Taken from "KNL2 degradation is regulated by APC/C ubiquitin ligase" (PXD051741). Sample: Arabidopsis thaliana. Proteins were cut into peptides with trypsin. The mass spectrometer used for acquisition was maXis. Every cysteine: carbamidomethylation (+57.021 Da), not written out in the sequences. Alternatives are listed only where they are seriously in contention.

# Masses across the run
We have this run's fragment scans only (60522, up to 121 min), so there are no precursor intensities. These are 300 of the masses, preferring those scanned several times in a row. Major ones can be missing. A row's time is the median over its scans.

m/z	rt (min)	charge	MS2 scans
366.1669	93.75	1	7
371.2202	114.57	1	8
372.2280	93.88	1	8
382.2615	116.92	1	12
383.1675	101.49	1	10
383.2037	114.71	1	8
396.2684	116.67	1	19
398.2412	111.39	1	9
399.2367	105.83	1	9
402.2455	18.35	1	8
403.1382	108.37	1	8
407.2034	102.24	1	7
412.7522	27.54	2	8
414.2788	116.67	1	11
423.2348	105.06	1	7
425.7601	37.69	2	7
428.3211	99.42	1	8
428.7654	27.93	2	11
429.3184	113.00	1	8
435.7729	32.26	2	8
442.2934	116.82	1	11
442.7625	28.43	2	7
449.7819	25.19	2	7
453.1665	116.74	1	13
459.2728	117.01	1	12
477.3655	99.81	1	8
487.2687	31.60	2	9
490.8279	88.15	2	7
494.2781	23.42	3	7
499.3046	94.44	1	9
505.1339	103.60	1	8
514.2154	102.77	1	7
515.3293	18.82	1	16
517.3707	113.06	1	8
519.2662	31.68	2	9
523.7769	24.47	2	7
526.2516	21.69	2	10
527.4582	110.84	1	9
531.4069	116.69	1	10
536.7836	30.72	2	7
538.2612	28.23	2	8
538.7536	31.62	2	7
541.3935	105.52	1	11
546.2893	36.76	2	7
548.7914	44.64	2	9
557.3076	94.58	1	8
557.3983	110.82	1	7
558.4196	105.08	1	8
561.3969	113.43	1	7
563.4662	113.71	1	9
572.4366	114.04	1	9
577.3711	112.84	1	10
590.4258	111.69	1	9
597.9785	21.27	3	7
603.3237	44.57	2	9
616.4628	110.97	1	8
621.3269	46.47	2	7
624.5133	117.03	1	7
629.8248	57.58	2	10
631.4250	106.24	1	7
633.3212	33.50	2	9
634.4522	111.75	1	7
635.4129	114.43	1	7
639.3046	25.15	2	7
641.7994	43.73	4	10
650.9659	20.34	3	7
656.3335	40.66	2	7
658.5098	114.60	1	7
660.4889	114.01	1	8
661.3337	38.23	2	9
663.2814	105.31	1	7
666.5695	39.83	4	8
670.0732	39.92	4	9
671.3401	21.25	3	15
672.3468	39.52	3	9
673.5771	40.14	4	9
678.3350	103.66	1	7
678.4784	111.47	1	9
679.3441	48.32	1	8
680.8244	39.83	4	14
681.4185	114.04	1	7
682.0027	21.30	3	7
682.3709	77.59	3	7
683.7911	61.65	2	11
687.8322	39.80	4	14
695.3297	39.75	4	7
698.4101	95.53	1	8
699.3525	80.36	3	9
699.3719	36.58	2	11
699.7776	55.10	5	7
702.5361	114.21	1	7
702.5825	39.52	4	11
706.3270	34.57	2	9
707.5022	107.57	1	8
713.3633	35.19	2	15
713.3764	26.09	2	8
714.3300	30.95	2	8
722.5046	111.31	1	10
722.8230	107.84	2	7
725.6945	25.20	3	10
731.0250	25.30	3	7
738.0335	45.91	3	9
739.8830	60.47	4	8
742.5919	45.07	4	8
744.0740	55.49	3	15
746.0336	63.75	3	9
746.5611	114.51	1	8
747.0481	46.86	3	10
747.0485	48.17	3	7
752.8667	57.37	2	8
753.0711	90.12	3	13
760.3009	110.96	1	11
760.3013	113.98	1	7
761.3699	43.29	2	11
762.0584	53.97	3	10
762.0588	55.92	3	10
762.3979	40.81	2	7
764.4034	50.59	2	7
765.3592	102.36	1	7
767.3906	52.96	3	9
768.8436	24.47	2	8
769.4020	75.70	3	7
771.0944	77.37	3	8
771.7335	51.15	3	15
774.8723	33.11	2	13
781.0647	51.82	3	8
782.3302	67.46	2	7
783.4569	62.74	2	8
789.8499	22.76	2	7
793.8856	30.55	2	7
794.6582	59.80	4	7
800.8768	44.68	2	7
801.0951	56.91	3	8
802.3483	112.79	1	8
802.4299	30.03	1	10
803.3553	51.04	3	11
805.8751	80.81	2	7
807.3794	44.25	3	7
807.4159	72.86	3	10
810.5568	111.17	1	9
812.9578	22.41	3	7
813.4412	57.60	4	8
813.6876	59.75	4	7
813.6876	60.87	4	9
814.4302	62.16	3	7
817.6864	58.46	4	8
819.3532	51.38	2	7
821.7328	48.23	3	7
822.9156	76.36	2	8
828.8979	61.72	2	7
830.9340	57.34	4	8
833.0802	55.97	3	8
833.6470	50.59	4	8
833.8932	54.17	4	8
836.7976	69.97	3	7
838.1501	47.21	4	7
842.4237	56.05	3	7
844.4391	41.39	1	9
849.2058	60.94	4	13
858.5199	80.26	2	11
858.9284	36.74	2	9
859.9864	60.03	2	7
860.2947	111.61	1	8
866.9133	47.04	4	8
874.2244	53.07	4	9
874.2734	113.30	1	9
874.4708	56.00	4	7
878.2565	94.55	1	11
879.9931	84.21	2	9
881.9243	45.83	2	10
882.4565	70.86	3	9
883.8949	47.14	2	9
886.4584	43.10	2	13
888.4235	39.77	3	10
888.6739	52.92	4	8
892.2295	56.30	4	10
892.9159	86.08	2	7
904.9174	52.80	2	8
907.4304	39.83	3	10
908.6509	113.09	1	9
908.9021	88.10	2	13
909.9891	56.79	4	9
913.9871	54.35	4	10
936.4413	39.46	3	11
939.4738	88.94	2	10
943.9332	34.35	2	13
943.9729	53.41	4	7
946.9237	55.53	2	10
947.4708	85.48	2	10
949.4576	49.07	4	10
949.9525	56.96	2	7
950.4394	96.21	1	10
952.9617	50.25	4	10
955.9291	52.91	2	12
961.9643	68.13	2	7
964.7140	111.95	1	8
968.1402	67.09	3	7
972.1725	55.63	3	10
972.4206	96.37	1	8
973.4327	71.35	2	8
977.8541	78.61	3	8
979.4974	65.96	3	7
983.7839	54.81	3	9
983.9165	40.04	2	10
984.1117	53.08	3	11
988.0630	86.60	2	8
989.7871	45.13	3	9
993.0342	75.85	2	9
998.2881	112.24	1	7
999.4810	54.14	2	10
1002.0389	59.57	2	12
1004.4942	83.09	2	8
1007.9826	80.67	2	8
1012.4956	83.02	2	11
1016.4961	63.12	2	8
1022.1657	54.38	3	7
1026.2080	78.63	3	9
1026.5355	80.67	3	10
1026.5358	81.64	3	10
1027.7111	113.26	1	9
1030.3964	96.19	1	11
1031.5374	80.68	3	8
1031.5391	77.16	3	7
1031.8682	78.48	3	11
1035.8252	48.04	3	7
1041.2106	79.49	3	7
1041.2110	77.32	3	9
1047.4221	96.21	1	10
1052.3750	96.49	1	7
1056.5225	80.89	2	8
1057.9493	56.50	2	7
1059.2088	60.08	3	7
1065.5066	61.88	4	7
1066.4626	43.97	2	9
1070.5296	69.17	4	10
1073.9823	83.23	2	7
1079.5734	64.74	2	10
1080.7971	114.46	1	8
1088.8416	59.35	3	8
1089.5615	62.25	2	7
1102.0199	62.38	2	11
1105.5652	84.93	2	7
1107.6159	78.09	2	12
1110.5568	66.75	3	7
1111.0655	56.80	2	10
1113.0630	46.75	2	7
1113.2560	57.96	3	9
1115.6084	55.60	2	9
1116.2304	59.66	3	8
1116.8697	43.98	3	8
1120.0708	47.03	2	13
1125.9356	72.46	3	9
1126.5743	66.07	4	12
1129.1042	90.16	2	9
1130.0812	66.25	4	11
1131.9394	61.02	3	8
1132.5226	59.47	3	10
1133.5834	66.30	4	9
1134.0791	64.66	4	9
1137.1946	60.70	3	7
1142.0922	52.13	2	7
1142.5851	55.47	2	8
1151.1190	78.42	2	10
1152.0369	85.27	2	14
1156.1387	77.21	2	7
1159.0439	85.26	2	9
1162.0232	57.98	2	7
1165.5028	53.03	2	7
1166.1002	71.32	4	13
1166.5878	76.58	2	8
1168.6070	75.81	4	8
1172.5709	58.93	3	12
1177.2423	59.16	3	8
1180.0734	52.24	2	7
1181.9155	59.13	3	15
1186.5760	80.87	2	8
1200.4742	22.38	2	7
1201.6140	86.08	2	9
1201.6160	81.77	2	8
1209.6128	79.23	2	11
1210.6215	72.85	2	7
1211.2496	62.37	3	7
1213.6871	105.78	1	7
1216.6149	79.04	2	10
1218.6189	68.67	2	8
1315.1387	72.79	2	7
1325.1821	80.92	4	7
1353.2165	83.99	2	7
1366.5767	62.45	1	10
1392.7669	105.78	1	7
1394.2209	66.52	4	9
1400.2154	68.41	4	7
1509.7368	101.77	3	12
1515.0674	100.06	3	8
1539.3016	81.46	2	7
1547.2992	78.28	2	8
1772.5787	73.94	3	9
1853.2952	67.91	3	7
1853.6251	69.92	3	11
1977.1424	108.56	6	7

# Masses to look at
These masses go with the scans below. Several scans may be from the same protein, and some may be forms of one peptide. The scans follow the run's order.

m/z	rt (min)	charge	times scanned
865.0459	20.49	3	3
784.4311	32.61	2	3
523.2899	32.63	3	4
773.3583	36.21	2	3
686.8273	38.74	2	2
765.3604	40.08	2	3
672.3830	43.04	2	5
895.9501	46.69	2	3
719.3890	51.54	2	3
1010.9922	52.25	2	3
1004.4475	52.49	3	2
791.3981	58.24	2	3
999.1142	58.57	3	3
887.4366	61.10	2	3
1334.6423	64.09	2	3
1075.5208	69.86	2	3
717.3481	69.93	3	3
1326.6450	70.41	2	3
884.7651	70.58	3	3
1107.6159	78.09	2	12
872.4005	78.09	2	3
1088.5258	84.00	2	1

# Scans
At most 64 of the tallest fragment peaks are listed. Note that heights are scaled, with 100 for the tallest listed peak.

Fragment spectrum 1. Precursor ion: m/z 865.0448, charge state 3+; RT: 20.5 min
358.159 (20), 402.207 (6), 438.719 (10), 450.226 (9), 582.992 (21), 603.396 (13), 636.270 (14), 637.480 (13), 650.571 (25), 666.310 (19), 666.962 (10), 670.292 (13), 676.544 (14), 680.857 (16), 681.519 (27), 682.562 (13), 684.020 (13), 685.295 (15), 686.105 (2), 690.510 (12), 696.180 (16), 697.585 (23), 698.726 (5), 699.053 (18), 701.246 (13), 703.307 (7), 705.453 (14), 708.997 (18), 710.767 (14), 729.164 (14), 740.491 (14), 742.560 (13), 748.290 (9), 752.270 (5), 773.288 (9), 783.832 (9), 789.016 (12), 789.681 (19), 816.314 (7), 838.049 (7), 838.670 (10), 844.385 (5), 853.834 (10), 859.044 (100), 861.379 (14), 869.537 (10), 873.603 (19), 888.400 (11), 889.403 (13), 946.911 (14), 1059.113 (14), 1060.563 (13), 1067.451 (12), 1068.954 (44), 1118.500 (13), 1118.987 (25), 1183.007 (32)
Fragment ions: y15^2 889.403 | y16^2 +D 946.911 | y18^2 +ED 1068.954 | y20^2 +EV 1183.007 | b3 +EVE 358.159 | b7 816.314 | y11-H2O^2 666.310 | precursor-H2O^3 859.044
Likeliest peptide: EVEVEDDPTETKKDDQDDQTEK
Probability: 0.60
Protein: Heat shock protein 90-6, mitochondrial (HSP90-6, F4JFN3), if the peptide is right

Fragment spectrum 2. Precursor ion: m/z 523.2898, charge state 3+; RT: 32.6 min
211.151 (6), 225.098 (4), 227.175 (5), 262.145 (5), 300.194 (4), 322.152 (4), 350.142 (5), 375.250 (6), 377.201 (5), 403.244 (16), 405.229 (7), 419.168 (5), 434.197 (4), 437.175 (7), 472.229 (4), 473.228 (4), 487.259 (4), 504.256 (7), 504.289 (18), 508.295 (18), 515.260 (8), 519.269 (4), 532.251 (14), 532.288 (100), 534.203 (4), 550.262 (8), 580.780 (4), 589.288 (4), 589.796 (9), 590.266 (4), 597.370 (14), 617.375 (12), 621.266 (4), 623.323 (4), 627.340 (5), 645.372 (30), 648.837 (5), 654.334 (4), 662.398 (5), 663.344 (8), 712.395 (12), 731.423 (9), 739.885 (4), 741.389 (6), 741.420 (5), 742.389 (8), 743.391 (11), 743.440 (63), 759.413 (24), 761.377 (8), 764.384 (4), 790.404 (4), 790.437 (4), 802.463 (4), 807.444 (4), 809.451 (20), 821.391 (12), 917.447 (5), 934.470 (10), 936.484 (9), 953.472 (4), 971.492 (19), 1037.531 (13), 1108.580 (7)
Fragment ions: y5 597.370 | y6 +D 712.395 | y7 +P 809.451 | y7^2 405.229 | b3 +RVF 403.244 | b4 +E 532.288 | b5 +I 645.372 | b6 +N 759.413 | b8 +PD 971.492 | b4-NH3 515.260 | b6-NH3 742.389 | b10-H2O^2 589.288 | a3 375.250 | a4 504.289 | a5 617.375 | a6 731.423 | int(HS) 225.098 | int(II) 227.175 | int(PDHS) 437.175 | int(PDHSI) 550.262 | int(PDHSII) 663.344
Likeliest peptide: RVFEINPDHSIIK
Probability: 0.99
Protein: Heat shock protein 90-6, mitochondrial (HSP90-6, F4JFN3)

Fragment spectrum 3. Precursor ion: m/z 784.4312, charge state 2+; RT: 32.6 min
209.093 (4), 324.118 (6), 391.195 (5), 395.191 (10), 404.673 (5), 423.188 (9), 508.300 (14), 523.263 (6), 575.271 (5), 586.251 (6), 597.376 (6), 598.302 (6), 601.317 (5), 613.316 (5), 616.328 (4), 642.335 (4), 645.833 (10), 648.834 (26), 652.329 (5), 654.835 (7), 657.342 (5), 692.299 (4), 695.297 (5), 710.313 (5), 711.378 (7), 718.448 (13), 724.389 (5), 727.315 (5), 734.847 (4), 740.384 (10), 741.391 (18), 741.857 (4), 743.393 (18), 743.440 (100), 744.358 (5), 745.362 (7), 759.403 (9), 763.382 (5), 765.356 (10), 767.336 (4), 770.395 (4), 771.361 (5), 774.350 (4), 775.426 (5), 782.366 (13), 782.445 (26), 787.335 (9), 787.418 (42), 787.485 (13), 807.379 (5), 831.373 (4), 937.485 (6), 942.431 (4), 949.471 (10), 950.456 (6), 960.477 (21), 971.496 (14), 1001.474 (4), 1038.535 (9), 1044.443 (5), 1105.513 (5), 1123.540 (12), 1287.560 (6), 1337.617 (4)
Same neutral mass as scan 2, in a different charge state and at about the same time. Recurring here: that scan's b6, b8 and y5.
Fragment ions: y5 597.376 | b6 759.403 | b8 +PD 971.496 | b10^2 +HS 598.302 | b11^2 +I 654.835 | b12^2 +I 711.378 | b6-H2O 741.391 | b11-H2O^2 645.833 | precursor-H2O^2 775.426
Likeliest peptide: RVFEINPDHSIIK
Probability: 0.90
Protein: Heat shock protein 90-6, mitochondrial (HSP90-6, F4JFN3)

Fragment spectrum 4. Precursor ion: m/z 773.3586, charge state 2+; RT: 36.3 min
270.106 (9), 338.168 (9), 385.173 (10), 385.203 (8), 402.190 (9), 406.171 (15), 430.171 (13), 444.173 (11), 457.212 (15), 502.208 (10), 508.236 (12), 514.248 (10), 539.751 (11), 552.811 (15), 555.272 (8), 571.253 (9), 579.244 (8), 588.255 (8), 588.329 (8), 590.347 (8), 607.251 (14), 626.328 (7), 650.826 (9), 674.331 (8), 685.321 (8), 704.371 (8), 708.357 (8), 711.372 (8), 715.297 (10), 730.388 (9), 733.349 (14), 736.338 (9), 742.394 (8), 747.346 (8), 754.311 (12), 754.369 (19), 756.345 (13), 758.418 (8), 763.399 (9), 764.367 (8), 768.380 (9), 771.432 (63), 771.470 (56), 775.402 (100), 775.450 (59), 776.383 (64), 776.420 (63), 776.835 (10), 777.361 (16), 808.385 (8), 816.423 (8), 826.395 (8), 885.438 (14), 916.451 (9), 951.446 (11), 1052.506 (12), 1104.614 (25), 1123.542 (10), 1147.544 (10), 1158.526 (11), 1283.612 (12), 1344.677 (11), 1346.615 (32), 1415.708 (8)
Fragment ions: y3 +YM[Oxidation]K 457.212 | y5 +LD 685.321 | y7 +IS 885.438 | y10 +GDT 1158.526 | y12 +ST 1346.615 | y4-CH4SO 508.236 | y6-CH4SO 708.357 | y10-NH3^2 571.253 | b3-NH3 270.106 | b8-H2O 756.345
Likeliest peptide: AQSTGDTISLDYM[Oxidation]K
Probability: 0.90
Protein: Heat shock protein 90-6, mitochondrial (HSP90-6, F4JFN3)

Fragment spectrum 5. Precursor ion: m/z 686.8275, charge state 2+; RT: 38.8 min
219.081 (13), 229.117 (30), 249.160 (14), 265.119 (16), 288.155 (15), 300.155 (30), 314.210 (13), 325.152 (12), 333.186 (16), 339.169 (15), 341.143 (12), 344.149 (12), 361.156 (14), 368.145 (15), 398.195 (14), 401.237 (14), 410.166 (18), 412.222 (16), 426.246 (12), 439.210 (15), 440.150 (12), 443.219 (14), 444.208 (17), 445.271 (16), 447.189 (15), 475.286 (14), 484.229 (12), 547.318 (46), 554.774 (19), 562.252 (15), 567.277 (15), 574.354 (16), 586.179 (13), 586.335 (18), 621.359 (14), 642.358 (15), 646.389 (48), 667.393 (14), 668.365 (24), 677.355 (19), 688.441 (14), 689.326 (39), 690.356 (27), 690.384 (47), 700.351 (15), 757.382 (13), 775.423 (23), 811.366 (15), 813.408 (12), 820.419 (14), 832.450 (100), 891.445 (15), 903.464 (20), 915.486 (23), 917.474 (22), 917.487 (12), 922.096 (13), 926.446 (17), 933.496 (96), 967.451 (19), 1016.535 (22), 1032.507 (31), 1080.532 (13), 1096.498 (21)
Fragment ions: y5 475.286 | y6 +V 574.354 | y8 +MD 820.419 | y9 +M[Oxidation] 967.451 | y9^2 484.229 | y10 +E 1096.498 | a2 249.160
Likeliest peptide: IYEM[Oxidation]MDVALSGK
Probability: 0.85
Protein: Heat shock protein 90-6, mitochondrial (HSP90-6, F4JFN3)

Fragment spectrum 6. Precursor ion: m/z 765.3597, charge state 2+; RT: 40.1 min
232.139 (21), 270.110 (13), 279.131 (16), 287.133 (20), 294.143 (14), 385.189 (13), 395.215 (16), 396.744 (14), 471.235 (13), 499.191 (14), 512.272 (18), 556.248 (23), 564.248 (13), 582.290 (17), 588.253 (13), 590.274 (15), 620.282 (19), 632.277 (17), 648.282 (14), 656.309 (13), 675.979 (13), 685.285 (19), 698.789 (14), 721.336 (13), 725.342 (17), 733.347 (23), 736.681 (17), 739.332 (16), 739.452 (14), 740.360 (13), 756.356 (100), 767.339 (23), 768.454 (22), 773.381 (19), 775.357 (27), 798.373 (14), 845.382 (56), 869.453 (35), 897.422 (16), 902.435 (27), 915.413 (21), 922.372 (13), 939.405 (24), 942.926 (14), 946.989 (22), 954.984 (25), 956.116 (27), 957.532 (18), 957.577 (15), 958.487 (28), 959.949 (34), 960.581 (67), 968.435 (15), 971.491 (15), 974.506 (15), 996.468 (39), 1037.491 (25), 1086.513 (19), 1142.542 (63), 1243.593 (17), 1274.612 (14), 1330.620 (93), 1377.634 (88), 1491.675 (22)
Against scan 4, this peptide measures about 16.00 Da lighter. Shifted by that mass: scan 4's y7 to 869.453, y10 to 1142.542, y12 to 1330.620.
Fragment ions: y4 556.248 | y6 +SL 756.356 | y7 +I 869.453 | y10 +GDT 1142.542 | y11 +T 1243.593 | y12 +S 1330.620 | b3 +AQS 287.133 | y6-NH3 739.332 | y13-NH3^2 721.336 | b3-NH3 270.110
Likeliest peptide: AQSTGDTISLDYMK
Probability: 0.90
Protein: Heat shock protein 90-6, mitochondrial (HSP90-6, F4JFN3)

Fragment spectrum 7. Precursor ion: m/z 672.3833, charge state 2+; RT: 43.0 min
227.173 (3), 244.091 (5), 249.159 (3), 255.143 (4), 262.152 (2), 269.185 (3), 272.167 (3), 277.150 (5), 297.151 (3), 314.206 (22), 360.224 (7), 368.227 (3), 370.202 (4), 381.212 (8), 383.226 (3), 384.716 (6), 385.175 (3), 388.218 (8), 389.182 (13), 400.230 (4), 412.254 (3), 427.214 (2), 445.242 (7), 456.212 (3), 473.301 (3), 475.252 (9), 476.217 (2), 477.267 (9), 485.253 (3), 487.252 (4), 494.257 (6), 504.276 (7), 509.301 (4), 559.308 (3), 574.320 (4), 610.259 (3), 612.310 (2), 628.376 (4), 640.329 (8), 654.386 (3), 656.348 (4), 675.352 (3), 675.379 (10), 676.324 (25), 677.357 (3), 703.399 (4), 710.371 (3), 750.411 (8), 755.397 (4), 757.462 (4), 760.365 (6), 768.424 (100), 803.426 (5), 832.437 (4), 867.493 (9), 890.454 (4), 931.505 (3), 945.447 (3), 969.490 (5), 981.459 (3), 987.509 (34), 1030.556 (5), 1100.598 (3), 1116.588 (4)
Fragment ions: y4 388.218 | y5 +S 475.252 | y6 +V 574.320 | y8 +PP 768.424 | y8^2 384.716 | y9 +V 867.493 | y10 +Y 1030.556 | b3 +SIL 314.206 | b4 +Y 477.267 | y8-H2O 750.411 | int(PPVS) 381.212
Likeliest peptide: SILYVPPVSPSGK
Probability: 0.99
Protein: Heat shock protein 90-6, mitochondrial (HSP90-6, F4JFN3)
Likely co-fragmented peptide: ILANVEETIGVGK, charge 2, m/z 671.88; its peaks: b2 227.173 | y4 360.224 | b4 412.254 | y7 703.399 | y8 832.437 | y9 931.505 | y11 1116.588

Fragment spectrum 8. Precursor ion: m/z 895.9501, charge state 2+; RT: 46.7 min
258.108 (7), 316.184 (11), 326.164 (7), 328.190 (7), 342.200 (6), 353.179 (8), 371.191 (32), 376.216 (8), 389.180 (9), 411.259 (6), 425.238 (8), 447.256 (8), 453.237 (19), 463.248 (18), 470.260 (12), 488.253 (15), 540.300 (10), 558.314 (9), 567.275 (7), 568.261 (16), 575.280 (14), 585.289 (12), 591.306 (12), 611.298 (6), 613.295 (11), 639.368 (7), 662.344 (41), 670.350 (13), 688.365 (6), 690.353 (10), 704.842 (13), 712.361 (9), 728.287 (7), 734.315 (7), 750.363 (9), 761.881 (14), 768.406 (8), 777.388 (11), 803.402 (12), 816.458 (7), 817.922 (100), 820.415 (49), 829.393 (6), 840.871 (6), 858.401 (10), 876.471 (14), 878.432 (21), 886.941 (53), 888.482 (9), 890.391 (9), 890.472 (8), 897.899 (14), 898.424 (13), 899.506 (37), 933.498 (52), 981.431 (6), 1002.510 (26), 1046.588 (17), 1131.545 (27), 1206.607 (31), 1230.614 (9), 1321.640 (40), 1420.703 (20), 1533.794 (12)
Fragment ions: y4 376.216 | y5 +S 463.248 | y6 +Q 591.306 | y7 +A 662.344 | y9 +TI 876.471 | y10 +G 933.498 | y11 +L 1046.588 | y12 +C 1206.607 | y13 +D 1321.640 | y14 +V 1420.703 | y15 +L 1533.794 | b2 +QE 258.108 | b3 +L 371.191 | b4 +V 470.260 | b5 +D 585.289 | b7 +CL 858.401 | b3-H2O 353.179 | b4-NH3 453.237 | b5-H2O 567.275 | b5-NH3 568.261 | b6-NH3 728.287 | precursor-H2O^2 886.941 | int(ELV) 342.200
Likeliest peptide: QELVDCLGTIAQSGTAK
Probability: 0.99
Protein: Heat shock protein 90-6, mitochondrial (HSP90-6, F4JFN3)

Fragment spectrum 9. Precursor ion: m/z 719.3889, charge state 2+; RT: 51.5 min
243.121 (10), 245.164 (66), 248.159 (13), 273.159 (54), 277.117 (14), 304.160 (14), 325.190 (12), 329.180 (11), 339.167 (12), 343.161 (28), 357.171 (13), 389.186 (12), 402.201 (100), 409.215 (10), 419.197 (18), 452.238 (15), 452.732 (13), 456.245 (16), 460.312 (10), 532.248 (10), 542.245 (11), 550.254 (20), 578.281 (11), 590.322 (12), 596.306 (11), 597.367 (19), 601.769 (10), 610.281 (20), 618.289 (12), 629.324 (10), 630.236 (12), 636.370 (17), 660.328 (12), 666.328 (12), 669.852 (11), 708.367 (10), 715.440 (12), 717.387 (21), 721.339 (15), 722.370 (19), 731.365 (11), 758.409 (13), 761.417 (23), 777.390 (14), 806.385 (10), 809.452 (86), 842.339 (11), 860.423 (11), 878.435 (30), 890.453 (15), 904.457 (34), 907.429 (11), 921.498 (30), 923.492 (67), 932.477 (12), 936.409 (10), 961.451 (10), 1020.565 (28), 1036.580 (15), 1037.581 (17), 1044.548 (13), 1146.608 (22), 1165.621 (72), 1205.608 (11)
Fragment ions: y4 460.312 | y5 +H 597.367 | y7 +PD 809.452 | y8 +N 923.492 | y9 +I 1036.580 | y10 +E 1165.621 | b2 +[Delta:H(2)C(2)]-VF 273.159 | b3 +E 402.201 | b5 +IN 629.324 | b6-H2O 708.367 | b8-NH3 961.451 | a2 245.164 | y9 M+1 1037.581
Likeliest peptide: [Delta:H(2)C(2)]-VFEINPDHSIIK
Probability: 0.40
Protein: Heat shock protein 90-6, mitochondrial (HSP90-6, F4JFN3), if the peptide is right

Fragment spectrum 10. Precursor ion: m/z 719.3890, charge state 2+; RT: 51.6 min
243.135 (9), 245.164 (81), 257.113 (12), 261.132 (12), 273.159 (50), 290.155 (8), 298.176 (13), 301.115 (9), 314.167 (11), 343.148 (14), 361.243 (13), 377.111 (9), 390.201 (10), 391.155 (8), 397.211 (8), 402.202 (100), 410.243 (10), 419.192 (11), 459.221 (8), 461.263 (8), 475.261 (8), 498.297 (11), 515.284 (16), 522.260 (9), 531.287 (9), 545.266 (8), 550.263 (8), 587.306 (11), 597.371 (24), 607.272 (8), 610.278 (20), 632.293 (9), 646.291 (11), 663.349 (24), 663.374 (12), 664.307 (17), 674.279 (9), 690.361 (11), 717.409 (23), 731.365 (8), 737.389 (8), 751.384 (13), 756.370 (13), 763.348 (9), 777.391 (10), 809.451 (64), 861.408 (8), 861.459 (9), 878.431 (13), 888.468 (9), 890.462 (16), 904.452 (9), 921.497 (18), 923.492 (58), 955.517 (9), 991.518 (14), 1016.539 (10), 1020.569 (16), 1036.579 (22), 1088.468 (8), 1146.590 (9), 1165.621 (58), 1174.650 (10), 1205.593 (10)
Fragment ions: y5 597.371 | y7 +PD 809.451 | y8 +N 923.492 | y9 +I 1036.579 | y10 +E 1165.621 | b2 +[Delta:H(2)C(2)]-VF 273.159 | b3 +E 402.202 | b4 +I 515.284 | a2 245.164 | int(EI) 243.135 | int(FEI) 390.201 | int(PDHSI) 550.263 | int(PDHSII) 663.349
Likeliest peptide: [Delta:H(2)C(2)]-VFEINPDHSIIK
Probability: 0.35
Protein: Heat shock protein 90-6, mitochondrial (HSP90-6, F4JFN3), if the peptide is right

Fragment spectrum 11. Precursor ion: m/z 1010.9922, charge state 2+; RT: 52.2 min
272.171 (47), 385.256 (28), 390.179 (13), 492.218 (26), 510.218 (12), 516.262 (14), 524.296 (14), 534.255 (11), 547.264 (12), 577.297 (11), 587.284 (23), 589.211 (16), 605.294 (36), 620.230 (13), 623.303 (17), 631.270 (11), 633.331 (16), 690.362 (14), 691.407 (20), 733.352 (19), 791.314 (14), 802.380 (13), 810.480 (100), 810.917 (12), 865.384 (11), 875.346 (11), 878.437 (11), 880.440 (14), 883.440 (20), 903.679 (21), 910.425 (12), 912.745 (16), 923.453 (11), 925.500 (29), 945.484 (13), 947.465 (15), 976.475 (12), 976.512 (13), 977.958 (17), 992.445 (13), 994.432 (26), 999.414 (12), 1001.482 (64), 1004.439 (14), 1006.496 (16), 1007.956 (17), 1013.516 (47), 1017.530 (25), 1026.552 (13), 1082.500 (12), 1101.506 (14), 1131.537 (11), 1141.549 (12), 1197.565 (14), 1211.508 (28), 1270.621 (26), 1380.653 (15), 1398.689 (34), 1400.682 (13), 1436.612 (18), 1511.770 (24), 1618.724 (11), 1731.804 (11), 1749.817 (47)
Fragment ions: y2 +PR 272.171 | y3 +I 385.256 | y7 810.480 | y8 +D 925.500 | y9 +T 1026.552 | y11 +ED 1270.621 | y12 +Q 1398.689 | y13 +I 1511.770 | y15^2 +FT 880.440 | b5 510.218 | b6 +I 623.303 | b11 1211.508 | b13 +PQ 1436.612 | b16 +SLI 1749.817 | y12-H2O 1380.653 | b6-H2O 605.294 | b7-H2O 733.352 | b15-H2O 1618.724 | b16-H2O 1731.804
Likeliest peptide: SSSFTIQEDTDPQSLIPR
Probability: 0.99
Protein: Heat shock protein 90-6, mitochondrial (HSP90-6, F4JFN3)

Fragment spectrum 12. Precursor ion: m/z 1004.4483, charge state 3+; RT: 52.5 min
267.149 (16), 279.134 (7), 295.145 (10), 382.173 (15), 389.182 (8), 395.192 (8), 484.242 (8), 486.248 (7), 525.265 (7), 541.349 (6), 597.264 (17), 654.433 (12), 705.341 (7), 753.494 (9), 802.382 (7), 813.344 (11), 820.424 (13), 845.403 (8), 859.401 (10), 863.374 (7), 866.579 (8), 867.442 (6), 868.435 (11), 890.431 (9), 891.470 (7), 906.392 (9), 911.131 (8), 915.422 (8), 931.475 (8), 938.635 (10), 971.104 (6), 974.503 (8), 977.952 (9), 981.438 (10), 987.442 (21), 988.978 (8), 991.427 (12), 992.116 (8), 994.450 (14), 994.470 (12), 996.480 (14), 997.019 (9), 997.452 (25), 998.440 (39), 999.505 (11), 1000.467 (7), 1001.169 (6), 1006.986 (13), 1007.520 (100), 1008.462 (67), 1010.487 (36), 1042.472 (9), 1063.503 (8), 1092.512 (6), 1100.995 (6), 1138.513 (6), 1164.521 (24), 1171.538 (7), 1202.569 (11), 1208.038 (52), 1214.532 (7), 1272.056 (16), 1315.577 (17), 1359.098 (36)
Fragment ions: y7 890.431 | y19^2 1164.521 | y20^2 +S 1208.038 | y21^2 +Q 1272.056 | y22^2 +S 1315.577 | y23^2 +S 1359.098 | b2 +FF 295.145 | b3 +S 382.173 | b5 +SQ 597.264 | b7 +SE 813.344 | y4-NH3 484.242 | a2 267.149 | precursor-H2O^3 998.440
Likeliest peptide: FFSSQSENDMISLDEYVENM[Oxidation]KPEQK
Probability: 0.85
Next best: FFSSQSENDM[Oxidation]ISLDEYVENMKPEQK (prob. 0.05)
Same sequence; the site is what is uncertain.
Protein: Heat shock protein 90-6, mitochondrial (HSP90-6, F4JFN3)

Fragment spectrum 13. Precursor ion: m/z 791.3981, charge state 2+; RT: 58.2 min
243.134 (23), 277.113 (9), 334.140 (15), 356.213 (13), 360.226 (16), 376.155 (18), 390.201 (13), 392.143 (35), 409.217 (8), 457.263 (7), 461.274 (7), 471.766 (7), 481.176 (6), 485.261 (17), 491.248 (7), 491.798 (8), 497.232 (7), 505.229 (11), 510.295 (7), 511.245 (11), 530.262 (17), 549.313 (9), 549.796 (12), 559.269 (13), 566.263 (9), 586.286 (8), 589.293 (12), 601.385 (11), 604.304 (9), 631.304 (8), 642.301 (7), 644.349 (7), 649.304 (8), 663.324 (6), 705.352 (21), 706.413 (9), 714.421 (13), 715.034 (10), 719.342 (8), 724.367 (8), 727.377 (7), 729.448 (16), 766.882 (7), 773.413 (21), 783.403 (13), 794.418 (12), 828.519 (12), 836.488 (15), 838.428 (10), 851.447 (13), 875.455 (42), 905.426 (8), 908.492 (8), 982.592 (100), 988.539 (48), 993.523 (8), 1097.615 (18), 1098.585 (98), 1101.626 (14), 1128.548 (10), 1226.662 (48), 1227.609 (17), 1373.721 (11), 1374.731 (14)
Fragment ions: y4 505.229 | y6 +SL 705.352 | y8 +GI 875.455 | y9 +L 988.539 | y10 +I 1101.626 | b3 +AFD 334.140 | b4 +M[Oxidation] 481.176 | b5-CH4SO 530.262
Likeliest peptide: AFDM[Oxidation]ILGISLSENR
Probability: 0.90
Protein: Heat shock protein 90-6, mitochondrial (HSP90-6, F4JFN3)

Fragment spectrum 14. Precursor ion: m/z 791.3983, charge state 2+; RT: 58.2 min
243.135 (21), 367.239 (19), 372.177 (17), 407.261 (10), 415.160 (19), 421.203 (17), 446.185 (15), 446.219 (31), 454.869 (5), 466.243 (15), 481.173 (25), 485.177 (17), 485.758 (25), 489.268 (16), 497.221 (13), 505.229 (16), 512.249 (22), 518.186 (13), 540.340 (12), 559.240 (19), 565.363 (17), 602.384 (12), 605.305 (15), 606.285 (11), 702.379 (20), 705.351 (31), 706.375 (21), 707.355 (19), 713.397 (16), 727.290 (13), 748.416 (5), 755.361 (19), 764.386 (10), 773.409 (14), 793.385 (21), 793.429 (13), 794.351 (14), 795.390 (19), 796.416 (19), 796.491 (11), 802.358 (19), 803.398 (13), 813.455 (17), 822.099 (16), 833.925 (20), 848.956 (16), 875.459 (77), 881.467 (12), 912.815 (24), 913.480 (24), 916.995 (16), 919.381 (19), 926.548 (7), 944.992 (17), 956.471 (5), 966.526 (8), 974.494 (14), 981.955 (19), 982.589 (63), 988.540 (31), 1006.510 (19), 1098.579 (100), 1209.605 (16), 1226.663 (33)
Same precursor as scan 13 and at about the same time. Recurring here: that scan's b4, y4, y6, y8 and y9.
Fragment ions: y4 505.229 | y6 +SL 705.351 | y8 +GI 875.459 | y9 +L 988.540 | b4 481.173
Likeliest peptide: AFDM[Oxidation]ILGISLSENR
Probability: 0.90
Protein: Heat shock protein 90-6, mitochondrial (HSP90-6, F4JFN3)

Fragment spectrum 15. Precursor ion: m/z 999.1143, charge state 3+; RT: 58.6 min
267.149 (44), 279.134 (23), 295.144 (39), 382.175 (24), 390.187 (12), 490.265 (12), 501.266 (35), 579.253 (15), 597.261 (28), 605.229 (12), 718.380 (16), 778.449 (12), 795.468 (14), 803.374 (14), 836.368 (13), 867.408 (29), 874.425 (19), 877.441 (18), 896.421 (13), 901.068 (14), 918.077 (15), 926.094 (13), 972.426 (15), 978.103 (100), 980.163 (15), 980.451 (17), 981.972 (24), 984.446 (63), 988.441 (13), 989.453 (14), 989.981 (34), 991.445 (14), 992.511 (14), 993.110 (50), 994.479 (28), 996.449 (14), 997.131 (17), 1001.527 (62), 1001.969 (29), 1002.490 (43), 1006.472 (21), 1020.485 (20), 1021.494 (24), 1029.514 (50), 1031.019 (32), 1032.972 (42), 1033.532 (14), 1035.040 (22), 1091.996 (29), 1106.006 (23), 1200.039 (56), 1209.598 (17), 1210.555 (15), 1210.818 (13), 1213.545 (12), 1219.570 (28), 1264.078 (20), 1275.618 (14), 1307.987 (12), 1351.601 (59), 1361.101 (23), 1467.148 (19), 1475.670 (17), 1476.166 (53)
Compared with scan 12, this peptide measures about 16.00 Da lighter. The peaks in common include that scan's b2, b3 and b5. Shifted by that mass, divided by the ion's charge: scan 12's y20^2 to 1200.039, y21^2 to 1264.078.
Fragment ions: y4 501.266 | y18^2 1091.996 | y20^2 +SE 1200.039 | y21^2 +Q 1264.078 | y23^3 +SS 901.068 | b2 +FF 295.144 | b3 +S 382.175 | b5 +SQ 597.261 | b23^2 1361.101 | y13-NH3^2 803.374 | b5-H2O 579.253 | a2 267.149 | precursor-H2O^3 993.110
Likeliest peptide: FFSSQSENDMISLDEYVENMKPEQK
Probability: 0.90
Protein: Heat shock protein 90-6, mitochondrial (HSP90-6, F4JFN3)

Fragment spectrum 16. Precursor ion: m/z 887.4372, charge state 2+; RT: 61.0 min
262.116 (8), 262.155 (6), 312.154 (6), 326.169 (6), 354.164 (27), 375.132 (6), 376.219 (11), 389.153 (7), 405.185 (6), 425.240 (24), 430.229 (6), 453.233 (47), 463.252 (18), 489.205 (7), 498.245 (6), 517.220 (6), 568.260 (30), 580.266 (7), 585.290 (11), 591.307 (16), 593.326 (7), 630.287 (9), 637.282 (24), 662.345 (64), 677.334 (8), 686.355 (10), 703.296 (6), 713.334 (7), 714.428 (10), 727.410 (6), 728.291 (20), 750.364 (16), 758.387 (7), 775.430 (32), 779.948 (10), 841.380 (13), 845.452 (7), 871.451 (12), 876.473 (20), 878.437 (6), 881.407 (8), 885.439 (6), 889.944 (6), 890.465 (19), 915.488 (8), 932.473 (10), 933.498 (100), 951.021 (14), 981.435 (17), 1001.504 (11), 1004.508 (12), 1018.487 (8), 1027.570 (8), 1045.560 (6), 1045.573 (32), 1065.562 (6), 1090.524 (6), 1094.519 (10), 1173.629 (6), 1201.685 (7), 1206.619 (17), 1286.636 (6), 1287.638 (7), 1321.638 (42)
Relative to scan 8, this peptide measures about 17.03 Da lighter. The peaks in common include scan 8's y4, y5, y6, y7, y9, y10, y12 and y13. Moved by the same mass: that scan's b3 to 354.164, b4 to 453.233, b5 to 568.260, b7 to 841.380.
Fragment ions: y4 376.219 | y5 +S 463.252 | y6 +Q 591.307 | y7 +A 662.345 | y8 +I 775.430 | y9 +T 876.473 | y10 +G 933.498 | y12 +CL 1206.619 | y13 +D 1321.638 | b3 +[Gln->pyro-Glu]-QEL 354.164 | b4 +V 453.233 | b5 +D 568.260 | b6 +C 728.291 | b7 +L 841.380 | y9-NH3^2 430.229 | y10-H2O 915.488 | y15-H2O^2 758.387 | b9-H2O 981.435 | b10-H2O 1094.519 | a3 326.169 | a4 425.240 | precursor-H2O^2 878.437 | int(VDC) 375.132
Likeliest peptide: [Gln->pyro-Glu]-QELVDCLGTIAQSGTAK
Probability: 0.99
Protein: Heat shock protein 90-6, mitochondrial (HSP90-6, F4JFN3)

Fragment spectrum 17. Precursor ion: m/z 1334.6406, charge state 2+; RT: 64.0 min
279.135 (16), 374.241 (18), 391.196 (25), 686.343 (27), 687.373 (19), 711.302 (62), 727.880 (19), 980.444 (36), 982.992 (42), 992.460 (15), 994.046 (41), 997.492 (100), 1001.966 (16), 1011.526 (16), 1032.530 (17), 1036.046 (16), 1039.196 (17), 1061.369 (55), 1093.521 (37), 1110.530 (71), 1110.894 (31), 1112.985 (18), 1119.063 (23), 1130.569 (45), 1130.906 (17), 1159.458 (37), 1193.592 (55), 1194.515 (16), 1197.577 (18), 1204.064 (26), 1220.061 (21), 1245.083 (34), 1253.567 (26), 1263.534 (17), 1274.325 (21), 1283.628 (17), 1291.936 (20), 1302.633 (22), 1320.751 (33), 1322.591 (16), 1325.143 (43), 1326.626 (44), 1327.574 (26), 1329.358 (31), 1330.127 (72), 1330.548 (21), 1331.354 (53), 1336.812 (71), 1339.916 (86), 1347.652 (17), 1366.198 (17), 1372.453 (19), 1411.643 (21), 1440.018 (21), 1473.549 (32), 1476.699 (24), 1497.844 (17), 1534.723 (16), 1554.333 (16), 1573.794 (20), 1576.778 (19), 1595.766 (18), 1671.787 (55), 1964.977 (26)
Fragment ions: y4 374.241 | y10 997.492 | y13 +GFT 1302.633 | y15 +SS 1476.699 | b9 980.444 | b10 +L 1093.521 | b16 1671.787 | y14-H2O^2 686.343
Likeliest peptide: AIDLM[Oxidation]YDAALVSSGFTPDNPAELGGK
Probability: 0.60
Protein: Heat shock protein 90-6, mitochondrial (HSP90-6, F4JFN3), if the peptide is right

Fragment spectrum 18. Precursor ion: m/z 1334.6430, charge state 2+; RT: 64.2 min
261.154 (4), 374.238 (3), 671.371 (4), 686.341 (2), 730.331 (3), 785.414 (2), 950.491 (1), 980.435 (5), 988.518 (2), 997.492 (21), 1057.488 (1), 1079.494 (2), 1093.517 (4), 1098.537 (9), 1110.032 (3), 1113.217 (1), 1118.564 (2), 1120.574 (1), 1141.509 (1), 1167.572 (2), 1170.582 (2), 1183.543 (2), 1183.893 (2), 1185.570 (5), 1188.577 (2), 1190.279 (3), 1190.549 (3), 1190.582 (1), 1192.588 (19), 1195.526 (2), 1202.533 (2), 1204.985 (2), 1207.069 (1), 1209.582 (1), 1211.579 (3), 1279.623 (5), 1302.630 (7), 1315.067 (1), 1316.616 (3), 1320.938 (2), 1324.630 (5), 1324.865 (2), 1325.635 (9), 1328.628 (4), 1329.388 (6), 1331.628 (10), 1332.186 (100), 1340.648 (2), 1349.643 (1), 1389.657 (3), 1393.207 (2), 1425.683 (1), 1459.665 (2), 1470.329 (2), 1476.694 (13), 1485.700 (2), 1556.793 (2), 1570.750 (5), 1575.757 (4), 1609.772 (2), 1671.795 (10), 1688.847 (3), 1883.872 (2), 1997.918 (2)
Fragment ions: y3 +GGK 261.154 | y4 +L 374.238 | y7 +PAE 671.371 | y8 +N 785.414 | y10 +PD 997.492 | y11 +T 1098.537 | y13 +GF 1302.630 | y14 +S 1389.657 | y15 +S 1476.694 | y16 +V 1575.757 | y17 +L 1688.847 | b9 980.435 | b10 +L 1093.517 | b11 +V 1192.588 | b12 +S 1279.623 | b15 +SGF 1570.750 | b16 +T 1671.795 | b18 +PD 1883.872 | b19 +N 1997.918 | y14-H2O^2 686.341 | y15-NH3 1459.665 | y15-NH3^2 730.331 | precursor-H2O^2 1325.635
Likeliest peptide: AIDLM[Oxidation]YDAALVSSGFTPDNPAELGGK
Probability: 0.90
Protein: Heat shock protein 90-6, mitochondrial (HSP90-6, F4JFN3)

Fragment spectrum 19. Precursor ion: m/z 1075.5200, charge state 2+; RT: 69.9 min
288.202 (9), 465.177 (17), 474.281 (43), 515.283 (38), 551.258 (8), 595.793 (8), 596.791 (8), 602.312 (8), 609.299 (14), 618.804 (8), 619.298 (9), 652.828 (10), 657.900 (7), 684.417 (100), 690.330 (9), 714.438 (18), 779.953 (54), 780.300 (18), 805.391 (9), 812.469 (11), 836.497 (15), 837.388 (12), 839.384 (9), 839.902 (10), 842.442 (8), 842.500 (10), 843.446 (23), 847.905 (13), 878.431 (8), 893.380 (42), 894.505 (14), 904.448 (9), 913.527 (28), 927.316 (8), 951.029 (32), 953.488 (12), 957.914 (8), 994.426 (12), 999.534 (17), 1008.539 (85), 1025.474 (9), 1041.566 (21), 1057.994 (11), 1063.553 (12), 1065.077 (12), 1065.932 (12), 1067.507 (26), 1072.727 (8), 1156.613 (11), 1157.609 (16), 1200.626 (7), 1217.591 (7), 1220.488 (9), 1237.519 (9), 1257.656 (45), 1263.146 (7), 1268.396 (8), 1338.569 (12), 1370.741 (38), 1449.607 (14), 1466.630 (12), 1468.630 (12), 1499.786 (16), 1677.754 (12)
Fragment ions: y2 +LR 288.202 | y3 +W 474.281 | y5 +PI 684.417 | y6 +Q 812.469 | y7 +T 913.527 | y9 +NE 1156.613 | y10 +T 1257.656 | y11 +L 1370.741 | y12 +E 1499.786 | y13^2 +W 843.446 | b3 +YWD 465.177 | b5 +WE 780.300 | b6 +L 893.380 | b7 +T 994.426 | b9 +NE 1237.519 | b10 +T 1338.569 | b11 +Q 1466.630 | b9-NH3 1220.488 | b11-NH3 1449.607
Likeliest peptide: YWDWELTNETQPIWLR
Probability: 0.99
Protein: Heat shock protein 90-6, mitochondrial (HSP90-6, F4JFN3)

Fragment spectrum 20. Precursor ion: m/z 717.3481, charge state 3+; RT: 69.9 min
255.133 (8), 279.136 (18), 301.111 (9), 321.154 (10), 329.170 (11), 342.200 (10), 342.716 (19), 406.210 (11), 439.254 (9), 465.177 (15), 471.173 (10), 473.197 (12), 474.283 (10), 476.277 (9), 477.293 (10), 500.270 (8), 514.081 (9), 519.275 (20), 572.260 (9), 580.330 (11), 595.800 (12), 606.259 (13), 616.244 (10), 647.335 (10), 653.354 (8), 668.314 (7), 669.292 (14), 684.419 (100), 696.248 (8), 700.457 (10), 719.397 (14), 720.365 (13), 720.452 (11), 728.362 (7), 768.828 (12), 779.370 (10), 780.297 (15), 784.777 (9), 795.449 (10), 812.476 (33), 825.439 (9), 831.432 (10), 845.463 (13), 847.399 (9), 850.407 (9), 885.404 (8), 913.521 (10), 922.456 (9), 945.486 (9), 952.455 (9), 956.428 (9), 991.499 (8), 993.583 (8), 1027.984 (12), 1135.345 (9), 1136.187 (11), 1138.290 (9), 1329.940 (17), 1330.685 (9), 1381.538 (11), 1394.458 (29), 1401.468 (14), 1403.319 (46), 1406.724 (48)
Same neutral mass as scan 19, in a different charge state and at about the same time. Shared peaks include that scan's b3, b5, y3, y5, y6 and y7.
Fragment ions: y3 +WLR 474.283 | y5 +PI 684.419 | y5^2 342.716 | y6 +Q 812.476 | y7 +T 913.521 | b3 +YWD 465.177 | b5 +WE 780.297 | y6-NH3 795.449 | int(NETQ) 473.197
Likeliest peptide: YWDWELTNETQPIWLR
Probability: 0.90
Protein: Heat shock protein 90-6, mitochondrial (HSP90-6, F4JFN3)

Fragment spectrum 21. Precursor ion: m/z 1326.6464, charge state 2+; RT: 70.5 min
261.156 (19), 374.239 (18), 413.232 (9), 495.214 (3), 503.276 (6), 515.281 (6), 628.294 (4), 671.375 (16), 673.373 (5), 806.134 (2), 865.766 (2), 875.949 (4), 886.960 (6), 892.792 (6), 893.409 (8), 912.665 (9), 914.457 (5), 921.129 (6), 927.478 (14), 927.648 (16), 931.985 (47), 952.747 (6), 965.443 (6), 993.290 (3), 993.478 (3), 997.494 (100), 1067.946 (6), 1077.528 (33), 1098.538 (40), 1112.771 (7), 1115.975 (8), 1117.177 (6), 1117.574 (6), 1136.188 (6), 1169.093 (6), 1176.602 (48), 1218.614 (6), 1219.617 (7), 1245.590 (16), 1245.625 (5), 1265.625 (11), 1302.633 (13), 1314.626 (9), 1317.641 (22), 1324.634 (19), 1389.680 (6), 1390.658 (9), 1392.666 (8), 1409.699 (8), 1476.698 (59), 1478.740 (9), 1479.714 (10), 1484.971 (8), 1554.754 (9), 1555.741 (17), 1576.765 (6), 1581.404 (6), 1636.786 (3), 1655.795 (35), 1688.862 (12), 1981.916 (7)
Against scan 18, the neutral mass is about 15.99 Da lighter. The peaks in common include scan 18's y4, y7, y10, y11, y13, y14, y15 and y17. Shifted by that mass: that scan's b10 to 1077.528, b11 to 1176.602, b15 to 1554.754, b16 to 1655.795, b19 to 1981.916.
Fragment ions: y3 +GGK 261.156 | y4 +L 374.239 | y5 +E 503.276 | y7 +PA 671.375 | y10 +PDN 997.494 | y11 +T 1098.538 | y12 +F 1245.625 | y13 +G 1302.633 | y14 +S 1389.680 | y15 +S 1476.698 | y17 +LV 1688.862 | b4 413.232 | b8 893.409 | b10 +AL 1077.528 | b11 +V 1176.602 | b15 1554.754 | b16 +T 1655.795 | b19 +PDN 1981.916 | precursor-H2O^2 1317.641
Likeliest peptide: AIDLMYDAALVSSGFTPDNPAELGGK
Probability: 0.99
Protein: Heat shock protein 90-6, mitochondrial (HSP90-6, F4JFN3)

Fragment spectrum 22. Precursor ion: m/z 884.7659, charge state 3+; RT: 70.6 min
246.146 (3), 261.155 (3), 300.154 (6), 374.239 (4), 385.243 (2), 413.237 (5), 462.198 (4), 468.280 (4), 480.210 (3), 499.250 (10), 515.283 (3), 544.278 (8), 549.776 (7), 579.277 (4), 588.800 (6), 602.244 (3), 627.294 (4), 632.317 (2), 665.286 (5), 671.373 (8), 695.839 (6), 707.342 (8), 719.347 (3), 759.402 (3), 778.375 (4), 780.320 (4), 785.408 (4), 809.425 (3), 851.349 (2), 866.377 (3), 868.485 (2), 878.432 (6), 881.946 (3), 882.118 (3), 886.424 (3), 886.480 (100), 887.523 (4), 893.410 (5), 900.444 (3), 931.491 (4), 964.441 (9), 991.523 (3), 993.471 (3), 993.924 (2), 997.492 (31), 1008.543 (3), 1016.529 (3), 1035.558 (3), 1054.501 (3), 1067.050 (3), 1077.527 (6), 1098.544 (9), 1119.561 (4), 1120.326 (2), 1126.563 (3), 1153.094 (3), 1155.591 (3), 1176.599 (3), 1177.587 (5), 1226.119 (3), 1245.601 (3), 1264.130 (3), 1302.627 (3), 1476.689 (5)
The same neutral mass as scan 21, in a different charge state and at about the same time. The peaks in common include scan 21's y3, y4, y7, y10, y11, y12, y13 and y15.
Fragment ions: y3 +GGK 261.155 | y4 +L 374.239 | y7 +PAE 671.373 | y8 +N 785.408 | y9 +D 900.444 | y10 +P 997.492 | y10^2 499.250 | y11 +T 1098.544 | y11^2 549.776 | y12 +F 1245.601 | y13 +G 1302.627 | y15 +SS 1476.689 | b3 +AID 300.154 | b4 +L 413.237 | b5 +M 544.278 | b6 +Y 707.342 | b8 +DA 893.410 | b9 +A 964.441 | b10 +L 1077.527 | b11 +V 1176.599 | a4 385.243
Likeliest peptide: AIDLMYDAALVSSGFTPDNPAELGGK
Probability: 0.99
Protein: Heat shock protein 90-6, mitochondrial (HSP90-6, F4JFN3)

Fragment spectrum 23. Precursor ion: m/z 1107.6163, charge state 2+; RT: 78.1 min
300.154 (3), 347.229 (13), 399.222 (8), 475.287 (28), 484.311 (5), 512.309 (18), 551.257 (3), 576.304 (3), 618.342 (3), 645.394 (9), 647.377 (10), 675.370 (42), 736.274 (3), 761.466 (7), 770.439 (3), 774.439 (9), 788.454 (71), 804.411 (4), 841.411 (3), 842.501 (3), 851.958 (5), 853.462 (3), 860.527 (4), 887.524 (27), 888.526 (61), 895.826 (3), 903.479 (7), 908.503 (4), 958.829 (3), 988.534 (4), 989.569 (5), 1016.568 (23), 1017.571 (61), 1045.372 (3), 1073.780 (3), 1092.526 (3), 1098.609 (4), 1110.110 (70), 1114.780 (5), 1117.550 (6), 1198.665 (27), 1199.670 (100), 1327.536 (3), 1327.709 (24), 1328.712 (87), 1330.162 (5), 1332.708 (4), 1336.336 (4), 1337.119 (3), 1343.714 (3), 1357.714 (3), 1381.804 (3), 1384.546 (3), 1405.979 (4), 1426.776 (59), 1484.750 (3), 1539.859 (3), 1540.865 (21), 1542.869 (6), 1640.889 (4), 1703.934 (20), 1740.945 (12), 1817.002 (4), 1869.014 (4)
Fragment ions: y3 +SLK 347.229 | y4 +Q 475.287 | y6 +AV 645.394 | y9 +DEV 988.534 | y11 +PI 1198.665 | y12 +E 1327.709 | y13 +V 1426.776 | y14 +L 1539.859 | y14^2 770.439 | y15^2 +Y 851.958 | y16^2 +L 908.503 | b3 +GLE 300.154 | b4 +V 399.222 | b5 +L 512.309 | b6 +Y 675.370 | b7 +L 788.454 | b8 +V 887.524 | b9 +E 1016.568 | b15 1640.889 | a5 484.311 | a6 647.377 | precursor-H2O^2 1098.609
Likeliest peptide: GLEVLYLVEPIDEVAVQSLK
Probability: 0.98
Protein: Heat shock protein 90-6, mitochondrial (HSP90-6, F4JFN3)

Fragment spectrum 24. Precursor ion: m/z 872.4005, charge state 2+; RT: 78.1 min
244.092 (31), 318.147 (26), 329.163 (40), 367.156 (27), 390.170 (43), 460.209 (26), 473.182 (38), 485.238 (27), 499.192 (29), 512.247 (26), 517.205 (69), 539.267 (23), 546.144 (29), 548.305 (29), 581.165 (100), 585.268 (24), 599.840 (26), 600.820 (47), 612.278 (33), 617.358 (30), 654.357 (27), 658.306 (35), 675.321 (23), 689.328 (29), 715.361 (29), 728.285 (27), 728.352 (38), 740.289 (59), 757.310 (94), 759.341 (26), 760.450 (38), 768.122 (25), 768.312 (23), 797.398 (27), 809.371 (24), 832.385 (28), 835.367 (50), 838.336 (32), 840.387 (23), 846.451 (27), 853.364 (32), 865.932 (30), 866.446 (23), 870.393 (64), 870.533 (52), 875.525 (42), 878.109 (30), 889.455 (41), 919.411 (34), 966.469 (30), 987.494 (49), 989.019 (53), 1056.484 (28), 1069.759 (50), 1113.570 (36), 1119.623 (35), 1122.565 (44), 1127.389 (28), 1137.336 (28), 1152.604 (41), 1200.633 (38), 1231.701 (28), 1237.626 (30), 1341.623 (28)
Fragment ions: y4 485.238 | y6 +FG 689.328 | y9 +IGQ 987.494 | b3 +DAG 244.092 | b8 757.310 | b9 +I 870.393 | b8-NH3 740.289 | b9-NH3 853.364
Likeliest peptide: DAGGDNNLIGQFGVGFY
Probability: 0.80
Protein: Heat shock protein 90-6, mitochondrial (HSP90-6, F4JFN3), if the peptide is right

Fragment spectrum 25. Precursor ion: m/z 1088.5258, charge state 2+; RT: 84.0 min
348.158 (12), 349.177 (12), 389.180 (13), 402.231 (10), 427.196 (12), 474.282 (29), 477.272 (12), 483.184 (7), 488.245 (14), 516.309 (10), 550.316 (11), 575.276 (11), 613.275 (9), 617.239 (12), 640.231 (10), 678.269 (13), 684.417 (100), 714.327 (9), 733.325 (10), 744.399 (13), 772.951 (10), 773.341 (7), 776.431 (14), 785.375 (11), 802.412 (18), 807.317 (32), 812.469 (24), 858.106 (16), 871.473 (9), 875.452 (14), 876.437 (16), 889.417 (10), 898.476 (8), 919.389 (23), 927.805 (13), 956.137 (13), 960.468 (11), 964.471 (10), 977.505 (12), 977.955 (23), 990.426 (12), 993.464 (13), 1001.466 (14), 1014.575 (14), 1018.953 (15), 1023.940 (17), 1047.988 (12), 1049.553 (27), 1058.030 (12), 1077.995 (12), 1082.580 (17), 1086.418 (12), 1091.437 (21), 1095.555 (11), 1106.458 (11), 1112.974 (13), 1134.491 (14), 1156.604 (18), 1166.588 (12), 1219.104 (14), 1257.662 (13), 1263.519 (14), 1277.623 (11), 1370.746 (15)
Against scan 19, the neutral mass is about 26.01 Da heavier. Recurring here: scan 19's y3, y5, y6, y9, y10 and y11. Shifted by that mass: that scan's b6 to 919.389, b9 to 1263.519.
Fragment ions: y3 +WLR 474.282 | y5 +PI 684.417 | y6 +Q 812.469 | y9 +NET 1156.604 | y10 +T 1257.662 | y11 +L 1370.746 | b6 919.389 | b8 +TN 1134.491 | b9 +E 1263.519
Likeliest peptide: [Delta:H(2)C(2)]-YWDWELTNETQPIWLR
Probability: 0.80
Protein: Heat shock protein 90-6, mitochondrial (HSP90-6, F4JFN3), if the peptide is right

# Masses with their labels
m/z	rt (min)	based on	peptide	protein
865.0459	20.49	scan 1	EVEVEDDPTETKKDDQDDQTEK (uncertain)	HSP90-6, if the peptide is right
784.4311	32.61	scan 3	RVFEINPDHSIIK	HSP90-6
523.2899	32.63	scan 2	RVFEINPDHSIIK	HSP90-6
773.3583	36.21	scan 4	AQSTGDTISLDYM[Oxidation]K	HSP90-6
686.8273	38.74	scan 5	IYEM[Oxidation]MDVALSGK	HSP90-6
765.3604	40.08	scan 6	AQSTGDTISLDYMK	HSP90-6
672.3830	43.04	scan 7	SILYVPPVSPSGK	HSP90-6
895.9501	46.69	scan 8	QELVDCLGTIAQSGTAK	HSP90-6
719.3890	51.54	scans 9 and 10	[Delta:H(2)C(2)]-VFEINPDHSIIK (only a guess)	HSP90-6, if the peptide is right
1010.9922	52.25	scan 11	SSSFTIQEDTDPQSLIPR	HSP90-6
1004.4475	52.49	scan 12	FFSSQSENDMISLDEYVENM[Oxidation]KPEQK (site uncertain)	HSP90-6
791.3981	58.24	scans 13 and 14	AFDM[Oxidation]ILGISLSENR	HSP90-6
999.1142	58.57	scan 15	FFSSQSENDMISLDEYVENMKPEQK	HSP90-6
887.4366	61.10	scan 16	[Gln->pyro-Glu]-QELVDCLGTIAQSGTAK	HSP90-6
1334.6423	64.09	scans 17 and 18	AIDLM[Oxidation]YDAALVSSGFTPDNPAELGGK	HSP90-6
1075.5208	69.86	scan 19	YWDWELTNETQPIWLR	HSP90-6
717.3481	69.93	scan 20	YWDWELTNETQPIWLR	HSP90-6
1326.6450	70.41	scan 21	AIDLMYDAALVSSGFTPDNPAELGGK	HSP90-6
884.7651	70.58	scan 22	AIDLMYDAALVSSGFTPDNPAELGGK	HSP90-6
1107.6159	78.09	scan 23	GLEVLYLVEPIDEVAVQSLK	HSP90-6
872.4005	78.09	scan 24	DAGGDNNLIGQFGVGFY (uncertain)	HSP90-6, if the peptide is right
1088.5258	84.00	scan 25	[Delta:H(2)C(2)]-YWDWELTNETQPIWLR (uncertain)	HSP90-6, if the peptide is right

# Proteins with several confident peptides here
- Scans 2, 3, 4, 5, 6, 7, 8, 11, 12, 13, 14, 15, 16, 18, 19, 20, 21, 22 and 23: 11 peptides of Heat shock protein 90-6, mitochondrial (HSP90-6, F4JFN3). These scans cover residues 178-194, 250-267, 346-361, 401-413, 484-497, 531-555, 581-600, 680-693, 696-708 and 726-763 of its 799 residues. Scans 1, 9, 10, 17, 24 and 25 may belong here too.